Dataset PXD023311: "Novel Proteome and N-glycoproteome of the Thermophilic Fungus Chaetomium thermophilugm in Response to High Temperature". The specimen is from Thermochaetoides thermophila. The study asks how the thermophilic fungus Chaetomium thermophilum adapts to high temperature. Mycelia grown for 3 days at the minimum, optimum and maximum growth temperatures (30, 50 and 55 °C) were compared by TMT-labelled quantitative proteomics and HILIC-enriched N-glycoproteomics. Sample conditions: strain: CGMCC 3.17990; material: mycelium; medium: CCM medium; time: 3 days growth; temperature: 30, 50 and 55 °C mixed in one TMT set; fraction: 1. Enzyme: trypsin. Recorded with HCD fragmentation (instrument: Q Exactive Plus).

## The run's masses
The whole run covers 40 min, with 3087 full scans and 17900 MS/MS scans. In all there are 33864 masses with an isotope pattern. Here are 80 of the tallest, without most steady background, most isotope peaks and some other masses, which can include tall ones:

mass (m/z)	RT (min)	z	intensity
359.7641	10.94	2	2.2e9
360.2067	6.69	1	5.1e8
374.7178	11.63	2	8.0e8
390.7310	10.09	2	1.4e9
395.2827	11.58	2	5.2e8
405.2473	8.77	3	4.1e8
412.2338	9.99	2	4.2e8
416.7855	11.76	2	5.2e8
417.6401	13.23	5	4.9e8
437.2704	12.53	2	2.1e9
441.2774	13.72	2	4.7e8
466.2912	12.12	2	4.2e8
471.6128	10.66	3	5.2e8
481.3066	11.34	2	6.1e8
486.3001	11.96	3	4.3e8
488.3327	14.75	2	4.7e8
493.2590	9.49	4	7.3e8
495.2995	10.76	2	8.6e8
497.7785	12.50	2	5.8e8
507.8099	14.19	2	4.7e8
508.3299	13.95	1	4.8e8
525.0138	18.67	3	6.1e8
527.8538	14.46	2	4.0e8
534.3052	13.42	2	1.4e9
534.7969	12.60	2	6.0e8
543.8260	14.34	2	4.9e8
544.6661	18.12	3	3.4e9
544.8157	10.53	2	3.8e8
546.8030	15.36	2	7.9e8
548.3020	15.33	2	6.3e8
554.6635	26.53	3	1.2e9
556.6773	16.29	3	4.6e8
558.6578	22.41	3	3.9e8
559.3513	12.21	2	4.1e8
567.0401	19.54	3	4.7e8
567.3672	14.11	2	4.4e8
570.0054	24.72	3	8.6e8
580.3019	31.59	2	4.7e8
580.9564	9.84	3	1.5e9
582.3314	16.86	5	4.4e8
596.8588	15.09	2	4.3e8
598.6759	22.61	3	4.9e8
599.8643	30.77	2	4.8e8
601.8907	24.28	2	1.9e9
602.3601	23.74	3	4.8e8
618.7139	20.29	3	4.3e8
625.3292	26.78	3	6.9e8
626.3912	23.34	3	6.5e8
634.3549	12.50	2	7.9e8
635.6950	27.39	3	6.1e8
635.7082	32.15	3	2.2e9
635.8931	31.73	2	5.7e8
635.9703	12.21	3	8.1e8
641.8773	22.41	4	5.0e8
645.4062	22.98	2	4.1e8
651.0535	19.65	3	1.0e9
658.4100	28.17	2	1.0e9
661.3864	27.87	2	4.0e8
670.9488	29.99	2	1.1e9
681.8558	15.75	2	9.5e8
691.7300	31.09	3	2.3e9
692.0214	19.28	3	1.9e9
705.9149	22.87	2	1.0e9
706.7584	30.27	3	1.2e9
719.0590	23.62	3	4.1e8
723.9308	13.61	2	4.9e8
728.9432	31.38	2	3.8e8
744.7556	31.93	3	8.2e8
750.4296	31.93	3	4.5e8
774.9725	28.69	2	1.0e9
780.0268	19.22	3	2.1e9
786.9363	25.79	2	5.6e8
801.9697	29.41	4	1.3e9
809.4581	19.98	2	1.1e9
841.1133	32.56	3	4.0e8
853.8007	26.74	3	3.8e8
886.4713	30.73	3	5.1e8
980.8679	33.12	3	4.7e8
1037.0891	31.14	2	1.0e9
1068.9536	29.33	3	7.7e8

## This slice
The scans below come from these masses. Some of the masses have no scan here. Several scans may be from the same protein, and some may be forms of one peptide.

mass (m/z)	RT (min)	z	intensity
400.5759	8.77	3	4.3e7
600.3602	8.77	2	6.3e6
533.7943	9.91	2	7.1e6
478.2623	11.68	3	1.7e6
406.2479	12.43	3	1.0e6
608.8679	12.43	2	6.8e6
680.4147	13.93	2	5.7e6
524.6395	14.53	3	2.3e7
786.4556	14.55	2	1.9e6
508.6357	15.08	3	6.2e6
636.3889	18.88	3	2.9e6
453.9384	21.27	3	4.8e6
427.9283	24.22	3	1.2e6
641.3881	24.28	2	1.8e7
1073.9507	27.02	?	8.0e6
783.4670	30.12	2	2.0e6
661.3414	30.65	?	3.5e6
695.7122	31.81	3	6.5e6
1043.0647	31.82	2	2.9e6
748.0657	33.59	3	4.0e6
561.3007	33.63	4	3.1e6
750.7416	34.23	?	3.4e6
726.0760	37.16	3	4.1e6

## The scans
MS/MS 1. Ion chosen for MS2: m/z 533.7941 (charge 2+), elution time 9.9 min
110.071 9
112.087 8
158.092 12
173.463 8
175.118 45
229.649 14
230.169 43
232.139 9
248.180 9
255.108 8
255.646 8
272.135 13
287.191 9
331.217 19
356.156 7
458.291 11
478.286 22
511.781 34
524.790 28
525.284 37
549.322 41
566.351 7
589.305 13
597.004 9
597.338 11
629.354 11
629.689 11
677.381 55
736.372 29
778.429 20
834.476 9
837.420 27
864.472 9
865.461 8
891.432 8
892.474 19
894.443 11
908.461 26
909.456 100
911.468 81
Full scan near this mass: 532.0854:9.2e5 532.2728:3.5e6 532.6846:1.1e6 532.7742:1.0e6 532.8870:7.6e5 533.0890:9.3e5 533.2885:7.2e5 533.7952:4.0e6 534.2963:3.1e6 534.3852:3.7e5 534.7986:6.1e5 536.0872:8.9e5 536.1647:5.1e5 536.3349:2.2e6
Candidate: [TMT6plex]-TFAQTNR
Confidence in the match: 99%
Alternative assignments: none close
Marked peaks: imm R-NH3 = 112.087, y1-NH3 = 158.092, y1 = 175.118, tag ion = 230.169, y2-NH3 = 272.135, b1 = 331.217, b2 = 478.286, prec-H2O²⁺ = 524.790, prec-NH3²⁺ = 525.284, b3 = 549.322, y5 = 589.305, b4 = 677.381, y6 = 736.372, b5 = 778.429, a6 = 864.472, b6 = 892.474

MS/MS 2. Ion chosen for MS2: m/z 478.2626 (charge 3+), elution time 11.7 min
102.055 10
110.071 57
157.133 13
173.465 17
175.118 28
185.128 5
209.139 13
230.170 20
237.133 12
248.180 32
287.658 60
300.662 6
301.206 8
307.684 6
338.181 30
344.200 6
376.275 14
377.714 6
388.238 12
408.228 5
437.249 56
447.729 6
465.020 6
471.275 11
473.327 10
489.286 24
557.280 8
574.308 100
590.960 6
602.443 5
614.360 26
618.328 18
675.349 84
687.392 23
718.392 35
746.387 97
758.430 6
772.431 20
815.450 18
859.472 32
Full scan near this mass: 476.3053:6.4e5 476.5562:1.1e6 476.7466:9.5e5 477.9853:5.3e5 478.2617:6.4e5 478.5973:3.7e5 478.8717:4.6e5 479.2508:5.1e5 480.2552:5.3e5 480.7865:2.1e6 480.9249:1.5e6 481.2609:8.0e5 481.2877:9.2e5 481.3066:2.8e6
Candidate: [TMT6plex]-ASTEGAIHVYR
Confidence in the match: 99%
Alternative assignments: none close
Marked peaks: imm E = 102.055, imm H = 110.071, int. AI-CO = 157.133, y1 = 175.118, int. AI = 185.128, int. HV-CO = 209.139, tag ion = 230.170, int. HV = 237.133, y4²⁺ = 287.658, b1 = 301.206, y2 = 338.181, y5²⁺ = 344.200, b2 = 388.238, y7²⁺ = 408.228, y3 = 437.249, b3-H2O = 471.275, b3 = 489.286, y4-NH3 = 557.280, y4 = 574.308, b4 = 618.328, b5 = 675.349, y5 = 687.392, a6 = 718.392, b6 = 746.387, y6 = 758.430, y7 = 815.450, b7 = 859.472

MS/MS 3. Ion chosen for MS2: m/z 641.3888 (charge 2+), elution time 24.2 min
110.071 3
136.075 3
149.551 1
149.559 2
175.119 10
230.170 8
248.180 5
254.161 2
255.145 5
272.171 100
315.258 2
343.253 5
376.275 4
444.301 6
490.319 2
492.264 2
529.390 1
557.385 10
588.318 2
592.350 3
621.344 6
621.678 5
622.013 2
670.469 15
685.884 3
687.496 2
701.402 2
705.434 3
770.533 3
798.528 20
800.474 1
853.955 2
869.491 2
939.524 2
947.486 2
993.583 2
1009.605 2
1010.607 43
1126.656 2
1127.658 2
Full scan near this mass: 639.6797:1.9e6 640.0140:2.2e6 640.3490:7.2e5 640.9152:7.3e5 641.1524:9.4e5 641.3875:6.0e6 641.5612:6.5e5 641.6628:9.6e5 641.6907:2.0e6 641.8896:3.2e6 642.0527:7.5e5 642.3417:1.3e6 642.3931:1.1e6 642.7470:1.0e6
Candidate: [TMT6plex]-LTLLQPDPR
Confidence in the match: 99%
Alternative assignments: none close
Marked peaks: y1 = 175.119, tag ion = 230.170, y2-H2O = 254.161, y2-NH3 = 255.145, y2 = 272.171, a1 = 315.258, b1 = 343.253, b2 = 444.301, a3 = 529.390, b3 = 557.385, b4 = 670.469, a5 = 770.533, b5 = 798.528, y8 = 939.524, b7-NH3 = 993.583, b7 = 1010.607

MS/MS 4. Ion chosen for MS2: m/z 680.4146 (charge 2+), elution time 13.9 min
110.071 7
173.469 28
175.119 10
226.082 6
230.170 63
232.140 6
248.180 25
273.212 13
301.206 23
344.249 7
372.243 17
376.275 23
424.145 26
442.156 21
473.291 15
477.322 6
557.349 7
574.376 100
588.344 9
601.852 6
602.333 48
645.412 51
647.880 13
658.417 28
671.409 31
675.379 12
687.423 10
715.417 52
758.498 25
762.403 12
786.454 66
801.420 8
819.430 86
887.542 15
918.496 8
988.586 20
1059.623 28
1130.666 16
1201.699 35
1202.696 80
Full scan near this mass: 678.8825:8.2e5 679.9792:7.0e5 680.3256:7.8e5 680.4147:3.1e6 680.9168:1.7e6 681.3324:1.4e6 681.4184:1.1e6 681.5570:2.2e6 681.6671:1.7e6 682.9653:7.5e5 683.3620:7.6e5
Candidate: [TMT6plex]-AATEIAPTK[TMT6plex]
Confidence in the match: 99%
Alternative assignments: none close
Marked peaks: tag ion = 230.170, a1 = 273.212, b1 = 301.206, a2 = 344.249, b2 = 372.243, y1 = 376.275, b3 = 473.291, y2 = 477.322, y3-NH3 = 557.349, y3 = 574.376, b4 = 602.333, y4 = 645.412, prec-H2O²⁺ = 671.409, a5 = 687.423, b5 = 715.417, y5 = 758.498, b6 = 786.454, y6 = 887.542, y7 = 988.586, y8 = 1059.623

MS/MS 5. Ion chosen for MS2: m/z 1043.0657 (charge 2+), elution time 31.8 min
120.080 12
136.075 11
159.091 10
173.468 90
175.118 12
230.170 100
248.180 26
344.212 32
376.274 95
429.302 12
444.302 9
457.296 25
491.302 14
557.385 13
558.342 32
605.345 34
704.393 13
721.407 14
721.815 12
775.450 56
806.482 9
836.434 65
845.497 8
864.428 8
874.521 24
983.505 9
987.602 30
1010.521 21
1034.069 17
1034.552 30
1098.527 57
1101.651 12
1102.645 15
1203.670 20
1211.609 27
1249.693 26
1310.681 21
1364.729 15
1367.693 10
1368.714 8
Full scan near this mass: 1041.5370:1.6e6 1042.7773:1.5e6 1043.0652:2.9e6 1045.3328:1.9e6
Candidate: [TMT6plex]-NLTYDFDIVGINDK[TMT6plex]
Confidence in the match: 99%
Alternative assignments: none close
Marked peaks: imm F = 120.080, imm Y = 136.075, tag ion = 230.170, b1 = 344.212, y1 = 376.274, a2 = 429.302, b2 = 457.296, y2 = 491.302, b3 = 558.342, y3 = 605.345, b4 = 721.407, y5 = 775.450, b5 = 836.434, y6 = 874.521, b6 = 983.505, y7 = 987.602, prec-H2O²⁺ = 1034.069, prec-NH3²⁺ = 1034.552, b7 = 1098.527, b8 = 1211.609, y9 = 1249.693, b9 = 1310.681, y10 = 1364.729, b10 = 1367.693

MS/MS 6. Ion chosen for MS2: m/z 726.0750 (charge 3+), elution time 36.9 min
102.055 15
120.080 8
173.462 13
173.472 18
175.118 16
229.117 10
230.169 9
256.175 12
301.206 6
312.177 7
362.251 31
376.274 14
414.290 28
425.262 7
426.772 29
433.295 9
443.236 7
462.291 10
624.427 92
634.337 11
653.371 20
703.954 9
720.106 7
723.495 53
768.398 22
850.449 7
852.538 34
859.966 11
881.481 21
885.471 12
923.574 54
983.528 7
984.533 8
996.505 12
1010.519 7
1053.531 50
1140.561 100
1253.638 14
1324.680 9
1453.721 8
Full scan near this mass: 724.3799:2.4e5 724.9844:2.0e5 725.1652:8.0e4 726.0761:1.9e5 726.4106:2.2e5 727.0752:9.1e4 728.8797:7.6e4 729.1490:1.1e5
Candidate: [TMT6plex]-ALPLVEAISGDLDEVLHR
Confidence in the match: 99%
Alternative assignments: none close
Marked peaks: imm E = 102.055, y1 = 175.118, int. VE = 229.117, tag ion = 230.169, b1 = 301.206, y2 = 312.177, b2 = 414.290, y3 = 425.262, b4 = 624.427, y5 = 653.371, b5 = 723.495, y6 = 768.398, b6 = 852.538, y7 = 881.481, b7 = 923.574, y8 = 996.505, y9 = 1053.531, y10 = 1140.561, y11 = 1253.638, y12 = 1324.680, y13 = 1453.721

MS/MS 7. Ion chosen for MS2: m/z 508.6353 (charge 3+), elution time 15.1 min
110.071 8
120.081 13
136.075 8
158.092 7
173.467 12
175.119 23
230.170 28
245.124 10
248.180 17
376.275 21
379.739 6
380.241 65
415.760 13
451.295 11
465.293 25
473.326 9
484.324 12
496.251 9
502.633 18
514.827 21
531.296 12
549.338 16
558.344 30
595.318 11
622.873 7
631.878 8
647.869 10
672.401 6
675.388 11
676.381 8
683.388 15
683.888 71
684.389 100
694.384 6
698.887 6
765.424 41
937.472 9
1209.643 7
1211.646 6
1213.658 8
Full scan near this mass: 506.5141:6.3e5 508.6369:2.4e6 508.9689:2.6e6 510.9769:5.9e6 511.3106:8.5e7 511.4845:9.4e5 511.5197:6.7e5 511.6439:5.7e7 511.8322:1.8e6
Candidate: [TMT6plex]-K[TMT6plex]GDAVVSFSR
Confidence in the match: 99%
Alternative assignments: none close
Marked peaks: imm F = 120.081, y1-NH3 = 158.092, y1 = 175.119, tag ion = 230.170, y2-NH3 = 245.124, b3²⁺ = 380.241, b4²⁺ = 415.760, b5²⁺ = 465.293, y4 = 496.251, prec-H2O³⁺ = 502.633, b6²⁺ = 514.827, b7-H2O²⁺ = 549.338, b7²⁺ = 558.344, y5 = 595.318, b8-H2O²⁺ = 622.873, b8²⁺ = 631.878, b9²⁺ = 675.388, y6-H2O = 676.381, y6 = 694.384, y7 = 765.424, y9 = 937.472

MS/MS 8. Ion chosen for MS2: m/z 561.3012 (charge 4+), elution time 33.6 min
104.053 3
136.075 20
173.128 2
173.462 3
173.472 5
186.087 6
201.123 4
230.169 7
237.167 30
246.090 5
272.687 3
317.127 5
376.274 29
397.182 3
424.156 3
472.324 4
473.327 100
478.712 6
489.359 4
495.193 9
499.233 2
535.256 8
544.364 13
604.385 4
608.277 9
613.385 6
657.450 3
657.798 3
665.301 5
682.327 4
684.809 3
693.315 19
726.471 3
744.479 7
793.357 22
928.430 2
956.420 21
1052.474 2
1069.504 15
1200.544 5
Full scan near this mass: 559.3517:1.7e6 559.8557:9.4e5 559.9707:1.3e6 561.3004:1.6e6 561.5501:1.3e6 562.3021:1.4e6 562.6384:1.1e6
Candidate: DGNHALGQYLMNALSLAPK[TMT6plex]
Confidence in the match: 99%
Alternative assignments: none close
Marked peaks: imm M = 104.053, imm Y = 136.075, int. LS-CO = 173.128, int. GQ = 186.087, int. LS = 201.123, tag ion = 230.169, y2²⁺ = 237.167, int. MN = 246.090, y3²⁺ = 272.687, int. MNA = 317.127, y1 = 376.274, b8²⁺ = 397.182, b4 = 424.156, y2 = 473.327, b9²⁺ = 478.712, b5 = 495.193, b10²⁺ = 535.256, y3 = 544.364, b6 = 608.277, y4 = 657.450, b12²⁺ = 657.798, b7 = 665.301, b13-NH3²⁺ = 684.809, b13²⁺ = 693.315, y5-H2O = 726.471, y5 = 744.479, b8 = 793.357, a9 = 928.430, b9 = 956.420, b10-NH3 = 1052.474, b10 = 1069.504, b11 = 1200.544

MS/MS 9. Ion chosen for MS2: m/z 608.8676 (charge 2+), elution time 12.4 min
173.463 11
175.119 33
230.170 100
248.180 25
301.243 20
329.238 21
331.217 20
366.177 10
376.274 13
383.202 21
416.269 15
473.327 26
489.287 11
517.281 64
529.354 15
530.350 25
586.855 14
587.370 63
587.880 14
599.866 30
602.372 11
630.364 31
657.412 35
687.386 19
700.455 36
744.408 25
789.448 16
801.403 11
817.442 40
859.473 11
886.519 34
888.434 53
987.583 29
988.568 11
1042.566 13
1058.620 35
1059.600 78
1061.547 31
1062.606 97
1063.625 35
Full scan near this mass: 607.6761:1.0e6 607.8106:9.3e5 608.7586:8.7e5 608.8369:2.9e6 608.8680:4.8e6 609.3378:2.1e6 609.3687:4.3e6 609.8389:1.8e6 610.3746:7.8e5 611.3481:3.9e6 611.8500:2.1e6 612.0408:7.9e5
Candidate: [TMT6plex]-TGEIGGPK[TMT6plex]
Confidence in the match: 99%
Alternative assignments: none close
Marked peaks: tag ion = 230.170, b1 = 331.217, y1 = 376.274, y2 = 473.327, a3 = 489.287, b3 = 517.281, y3 = 530.350, y4 = 587.370, prec-H2O²⁺ = 599.866, a4 = 602.372, b4 = 630.364, b5 = 687.386, y5 = 700.455, b6 = 744.408, y7 = 886.519
Further peaks fit a co-eluting peptide: [TMT6plex]-VSIQC[Carbamidomethyl]PQR, charge 2, m/z 608.84; its peaks: y1 = 175.119, b2 = 416.269, b3 = 529.354, b4 = 657.412, y6 = 801.403, b5 = 817.442, y7 = 888.434

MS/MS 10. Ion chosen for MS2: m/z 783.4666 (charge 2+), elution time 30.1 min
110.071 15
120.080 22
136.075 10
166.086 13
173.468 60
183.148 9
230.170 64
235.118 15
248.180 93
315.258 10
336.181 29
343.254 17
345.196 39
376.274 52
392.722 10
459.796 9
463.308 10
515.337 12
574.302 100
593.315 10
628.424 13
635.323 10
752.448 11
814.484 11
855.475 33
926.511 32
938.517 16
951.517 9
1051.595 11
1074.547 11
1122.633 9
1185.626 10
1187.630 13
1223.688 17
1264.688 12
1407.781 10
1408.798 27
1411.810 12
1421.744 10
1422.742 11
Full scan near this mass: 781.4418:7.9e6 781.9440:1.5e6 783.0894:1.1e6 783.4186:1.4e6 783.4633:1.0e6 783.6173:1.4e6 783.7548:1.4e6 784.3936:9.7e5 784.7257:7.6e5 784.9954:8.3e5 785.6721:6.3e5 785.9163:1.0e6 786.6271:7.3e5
Candidate: [TMT6plex]-LTALGEAFASK[TMT6plex]
Confidence in the match: 99%
Alternative assignments: none close
Marked peaks: imm F = 120.080, tag ion = 230.170, a1 = 315.258, b1 = 343.254, y1 = 376.274, y2 = 463.308, b3 = 515.337, b4 = 628.424, y5 = 752.448, b6 = 814.484, y7 = 938.517, y8 = 1051.595, y9 = 1122.633, y10 = 1223.688

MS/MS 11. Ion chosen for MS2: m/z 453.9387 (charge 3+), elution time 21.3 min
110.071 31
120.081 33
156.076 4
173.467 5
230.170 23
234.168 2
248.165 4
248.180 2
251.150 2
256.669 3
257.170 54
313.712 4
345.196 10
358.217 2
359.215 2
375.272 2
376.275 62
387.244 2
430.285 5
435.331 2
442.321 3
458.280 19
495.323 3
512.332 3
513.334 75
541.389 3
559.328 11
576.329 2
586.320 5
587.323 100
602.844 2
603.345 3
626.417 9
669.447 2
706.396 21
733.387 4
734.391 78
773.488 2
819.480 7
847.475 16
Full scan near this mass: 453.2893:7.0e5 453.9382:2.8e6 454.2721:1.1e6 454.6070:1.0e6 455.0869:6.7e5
Candidate: [TMT6plex]-DLEFIHK[TMT6plex]
Confidence in the match: 99%
Alternative assignments: none close
Marked peaks: imm H = 110.071, imm F = 120.081, tag ion = 230.170, int. IH = 251.150, y2²⁺ = 257.170, y3²⁺ = 313.712, b1 = 345.196, y1 = 376.275, y4²⁺ = 387.244, a2 = 430.285, b2 = 458.280, y2-H2O = 495.323, y2 = 513.334, a3 = 559.328, b3 = 587.323, y3 = 626.417, a4 = 706.396, b4 = 734.391, y4 = 773.488, a5 = 819.480, b5 = 847.475

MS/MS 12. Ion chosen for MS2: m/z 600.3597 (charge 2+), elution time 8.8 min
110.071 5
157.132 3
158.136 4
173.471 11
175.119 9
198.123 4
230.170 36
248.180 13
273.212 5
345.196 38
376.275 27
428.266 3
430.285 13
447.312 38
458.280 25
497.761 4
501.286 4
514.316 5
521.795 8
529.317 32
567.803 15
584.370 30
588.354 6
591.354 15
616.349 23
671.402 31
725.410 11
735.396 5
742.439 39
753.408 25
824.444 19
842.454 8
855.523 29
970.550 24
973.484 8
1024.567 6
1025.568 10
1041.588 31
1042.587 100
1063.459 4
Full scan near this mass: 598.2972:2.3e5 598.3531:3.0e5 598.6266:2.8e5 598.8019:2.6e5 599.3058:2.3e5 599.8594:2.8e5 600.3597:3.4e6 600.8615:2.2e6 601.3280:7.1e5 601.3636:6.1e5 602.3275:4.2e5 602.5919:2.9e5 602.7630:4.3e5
Candidate: [TMT6plex]-DIASHAK[TMT6plex]
Confidence in the match: 99%
Alternative assignments: none close
Marked peaks: imm H = 110.071, tag ion = 230.170, b1 = 345.196, y1 = 376.275, y6²⁺ = 428.266, a2 = 430.285, y2 = 447.312, b2 = 458.280, b3 = 529.317, y3 = 584.370, a4 = 588.354, prec-H2O²⁺ = 591.354, b4 = 616.349, y4 = 671.402, y5-NH3 = 725.410, b5-H2O = 735.396, y5 = 742.439, b5 = 753.408, b6 = 824.444, y6 = 855.523

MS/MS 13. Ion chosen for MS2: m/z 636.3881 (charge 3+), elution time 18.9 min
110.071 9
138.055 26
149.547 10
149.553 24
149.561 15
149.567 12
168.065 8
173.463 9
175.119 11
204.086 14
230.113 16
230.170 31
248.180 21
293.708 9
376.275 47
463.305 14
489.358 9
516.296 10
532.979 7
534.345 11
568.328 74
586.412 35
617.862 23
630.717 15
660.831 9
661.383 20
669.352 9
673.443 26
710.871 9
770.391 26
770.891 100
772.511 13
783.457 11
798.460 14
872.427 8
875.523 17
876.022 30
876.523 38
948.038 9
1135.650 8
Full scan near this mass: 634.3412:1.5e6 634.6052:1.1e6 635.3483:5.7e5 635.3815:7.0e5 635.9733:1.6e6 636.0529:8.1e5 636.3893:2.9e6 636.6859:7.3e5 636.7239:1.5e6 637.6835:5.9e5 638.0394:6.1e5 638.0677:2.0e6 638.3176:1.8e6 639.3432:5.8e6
Candidate: [TMT6plex]-K[TMT6plex]AFNTDVSPIK[TMT6plex]
Confidence in the match: 99%
Alternative assignments: none close
Marked peaks: tag ion = 230.170, y3²⁺ = 293.708, y1 = 376.275, y2 = 489.358, b6²⁺ = 568.328, y3 = 586.412, b7²⁺ = 617.862, prec-NH3³⁺ = 630.717, b8²⁺ = 661.383, y4 = 673.443, y5 = 772.511, b6 = 1135.650

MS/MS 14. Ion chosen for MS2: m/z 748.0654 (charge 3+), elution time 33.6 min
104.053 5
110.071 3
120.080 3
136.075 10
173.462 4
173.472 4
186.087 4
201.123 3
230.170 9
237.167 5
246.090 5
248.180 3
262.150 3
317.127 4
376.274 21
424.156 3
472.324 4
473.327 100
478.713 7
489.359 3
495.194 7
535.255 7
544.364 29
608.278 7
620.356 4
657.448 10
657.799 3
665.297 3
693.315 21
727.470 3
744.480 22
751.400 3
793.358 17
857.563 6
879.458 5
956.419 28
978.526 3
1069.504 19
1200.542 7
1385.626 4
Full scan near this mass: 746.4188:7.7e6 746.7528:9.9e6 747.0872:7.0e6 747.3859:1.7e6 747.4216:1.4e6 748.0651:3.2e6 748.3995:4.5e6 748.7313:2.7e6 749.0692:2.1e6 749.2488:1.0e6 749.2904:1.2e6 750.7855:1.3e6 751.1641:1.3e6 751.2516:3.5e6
Same neutral mass as scan 8, in a different charge state and at about the same time. Recurring here: that scan's b12²⁺, b13²⁺, y1, y2, y2²⁺, y3, y4 and y5.
Candidate: DGNHALGQYLMNALSLAPK[TMT6plex]
Confidence in the match: 99%
Alternative assignments: none close
Marked peaks: imm M = 104.053, imm H = 110.071, imm Y = 136.075, int. GQ = 186.087, int. LS = 201.123, tag ion = 230.170, y2²⁺ = 237.167, int. MN = 246.090, int. MNA = 317.127, y1 = 376.274, b4 = 424.156, y2 = 473.327, b9²⁺ = 478.713, b5 = 495.194, b10²⁺ = 535.255, y3 = 544.364, b6 = 608.278, y4 = 657.448, b12²⁺ = 657.799, b7 = 665.297, b13²⁺ = 693.315, y5 = 744.480, b8 = 793.358, y6 = 857.563, b9 = 956.419, b10 = 1069.504, b11 = 1200.542, b13 = 1385.626

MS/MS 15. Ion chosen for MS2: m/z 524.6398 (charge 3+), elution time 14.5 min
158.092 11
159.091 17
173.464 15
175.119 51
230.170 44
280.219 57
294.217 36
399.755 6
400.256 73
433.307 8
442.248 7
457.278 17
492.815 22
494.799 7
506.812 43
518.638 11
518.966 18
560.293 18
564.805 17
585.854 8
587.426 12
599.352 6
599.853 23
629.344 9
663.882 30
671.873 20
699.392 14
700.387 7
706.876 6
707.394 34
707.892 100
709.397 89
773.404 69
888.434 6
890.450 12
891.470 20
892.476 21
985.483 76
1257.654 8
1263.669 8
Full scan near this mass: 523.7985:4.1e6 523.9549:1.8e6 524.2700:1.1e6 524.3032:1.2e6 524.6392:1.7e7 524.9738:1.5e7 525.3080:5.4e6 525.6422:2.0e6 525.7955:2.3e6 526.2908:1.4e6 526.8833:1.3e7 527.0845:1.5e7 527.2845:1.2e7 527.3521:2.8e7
Candidate: [TMT6plex]-K[TMT6plex]PDNVWQAR
Confidence in the match: 99%
Alternative assignments: none close
Marked peaks: y1-NH3 = 158.092, imm W = 159.091, y1 = 175.119, tag ion = 230.170, b1²⁺ = 294.217, b3²⁺ = 400.256, b4²⁺ = 457.278, b5²⁺ = 506.812, prec-H2O³⁺ = 518.638, prec-NH3³⁺ = 518.966, y4 = 560.293, b1 = 587.426, b6²⁺ = 599.853, b7²⁺ = 663.882, b8²⁺ = 699.392, y6 = 773.404, y7 = 888.434, y8 = 985.483

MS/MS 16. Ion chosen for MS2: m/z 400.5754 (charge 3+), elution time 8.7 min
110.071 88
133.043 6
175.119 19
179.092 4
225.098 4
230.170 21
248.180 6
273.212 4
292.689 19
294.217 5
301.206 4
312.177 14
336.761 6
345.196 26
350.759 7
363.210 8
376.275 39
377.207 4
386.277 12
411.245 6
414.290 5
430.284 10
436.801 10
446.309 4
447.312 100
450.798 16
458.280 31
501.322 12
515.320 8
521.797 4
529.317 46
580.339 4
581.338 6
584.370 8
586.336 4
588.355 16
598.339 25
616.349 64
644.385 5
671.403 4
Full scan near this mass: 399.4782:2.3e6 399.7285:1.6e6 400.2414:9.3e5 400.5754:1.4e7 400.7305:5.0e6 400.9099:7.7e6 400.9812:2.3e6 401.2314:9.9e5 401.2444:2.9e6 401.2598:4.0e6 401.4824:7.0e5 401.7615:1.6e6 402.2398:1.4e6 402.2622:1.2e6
The same neutral mass as scan 12, in a different charge state and at about the same time. Shared peaks include scan 12's b1, b2, b3, b4, y1, y2, y3 and y4.
Candidate: [TMT6plex]-DIASHAK[TMT6plex]
Confidence in the match: 99%
Alternative assignments: none close
Marked peaks: imm H = 110.071, int. SH = 225.098, tag ion = 230.170, y3²⁺ = 292.689, b1 = 345.196, y5-NH3²⁺ = 363.210, y1 = 376.275, b5²⁺ = 377.207, a2 = 430.284, y2 = 447.312, b2 = 458.280, a3 = 501.322, b3 = 529.317, y3 = 584.370, a4 = 588.355, b4-H2O = 598.339, b4 = 616.349, y4 = 671.403

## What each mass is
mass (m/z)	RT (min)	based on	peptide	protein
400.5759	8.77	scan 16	[TMT6plex]-DIASHAK[TMT6plex]	Cholesterol oxidase (G0S7F7)
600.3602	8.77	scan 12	[TMT6plex]-DIASHAK[TMT6plex]	Cholesterol oxidase (G0S7F7)
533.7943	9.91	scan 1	[TMT6plex]-TFAQTNR	Dynein heavy chain, cytoplasmic (G0S3U5)
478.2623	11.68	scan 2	[TMT6plex]-ASTEGAIHVYR	Pre-mRNA-splicing factor RSE1 (G0S5A2)
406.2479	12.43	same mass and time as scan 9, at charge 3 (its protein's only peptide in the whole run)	[TMT6plex]-TGEIGGPK[TMT6plex]	Succinate dehydrogenase assembly factor 4, mitochondrial (G0RYW8) (rests on one peptide)
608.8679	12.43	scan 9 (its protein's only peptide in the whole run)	[TMT6plex]-TGEIGGPK[TMT6plex]	Succinate dehydrogenase assembly factor 4, mitochondrial (G0RYW8) (rests on one peptide)
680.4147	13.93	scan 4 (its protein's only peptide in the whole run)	[TMT6plex]-AATEIAPTK[TMT6plex]	Large ribosomal subunit protein uL22 (G0SGY1) (rests on one peptide)
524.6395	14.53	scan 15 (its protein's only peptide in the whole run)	[TMT6plex]-K[TMT6plex]PDNVWQAR	Uncharacterized protein (G0S3Y5) (rests on one peptide)
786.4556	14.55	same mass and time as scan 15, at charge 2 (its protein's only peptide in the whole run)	[TMT6plex]-K[TMT6plex]PDNVWQAR	Uncharacterized protein (G0S3Y5) (rests on one peptide)
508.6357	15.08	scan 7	[TMT6plex]-K[TMT6plex]GDAVVSFSR	ATP-dependent RNA helicase SUV3, mitochondrial (G0S5G4)
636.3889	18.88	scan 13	[TMT6plex]-K[TMT6plex]AFNTDVSPIK[TMT6plex]	ATP-dependent RNA helicase SUV3, mitochondrial (G0S5G4)
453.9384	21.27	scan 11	[TMT6plex]-DLEFIHK[TMT6plex]	Pre-mRNA-splicing factor RSE1 (G0S5A2)
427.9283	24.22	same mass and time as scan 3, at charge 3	[TMT6plex]-LTLLQPDPR	Pre-mRNA-splicing factor RSE1 (G0S5A2)
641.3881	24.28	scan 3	[TMT6plex]-LTLLQPDPR	Pre-mRNA-splicing factor RSE1 (G0S5A2)
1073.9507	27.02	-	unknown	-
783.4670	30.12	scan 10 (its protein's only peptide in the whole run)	[TMT6plex]-LTALGEAFASK[TMT6plex]	Ysc84 actin-binding domain-containing protein (G0S3A4) (rests on one peptide)
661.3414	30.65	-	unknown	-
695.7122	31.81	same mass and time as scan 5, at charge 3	[TMT6plex]-NLTYDFDIVGINDK[TMT6plex]	Cholesterol oxidase (G0S7F7)
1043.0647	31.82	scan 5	[TMT6plex]-NLTYDFDIVGINDK[TMT6plex]	Cholesterol oxidase (G0S7F7)
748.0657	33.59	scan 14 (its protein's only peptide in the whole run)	DGNHALGQYLMNALSLAPK[TMT6plex]	Eukaryotic translation initiation factor 3 subunit F (G0SDJ3) (rests on one peptide)
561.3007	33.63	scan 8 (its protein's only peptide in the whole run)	DGNHALGQYLMNALSLAPK[TMT6plex]	Eukaryotic translation initiation factor 3 subunit F (G0SDJ3) (rests on one peptide)
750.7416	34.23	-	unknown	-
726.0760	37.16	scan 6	[TMT6plex]-ALPLVEAISGDLDEVLHR	Dynein heavy chain, cytoplasmic (G0S3U5)

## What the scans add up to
- Scans 1 and 6: 2 peptides of Dynein heavy chain, cytoplasmic (CTHT_0038920, G0S3U5, Chaetomium thermophilum). These scans cover residues 413-430 and 815-821 of its 4413 residues.
- Scans 2, 3 and 11: 3 peptides of Pre-mRNA-splicing factor RSE1 (CTHT_0024090, G0S5A2, Chaetomium thermophilum). These scans cover residues 45-53, 915-925 and 932-938 of its 1213 residues.
- Scans 5, 12 and 16: 2 peptides of Cholesterol oxidase (CTHT_0027980, G0S7F7, Chaetomium thermophilum). These scans cover residues 33-39 and 841-854 of its 1364 residues.
- Scans 7 and 13: 2 peptides of ATP-dependent RNA helicase SUV3, mitochondrial (CTHT_0032870, G0S5G4, Chaetomium thermophilum). These scans cover residues 387-396 and 526-536 of its 797 residues.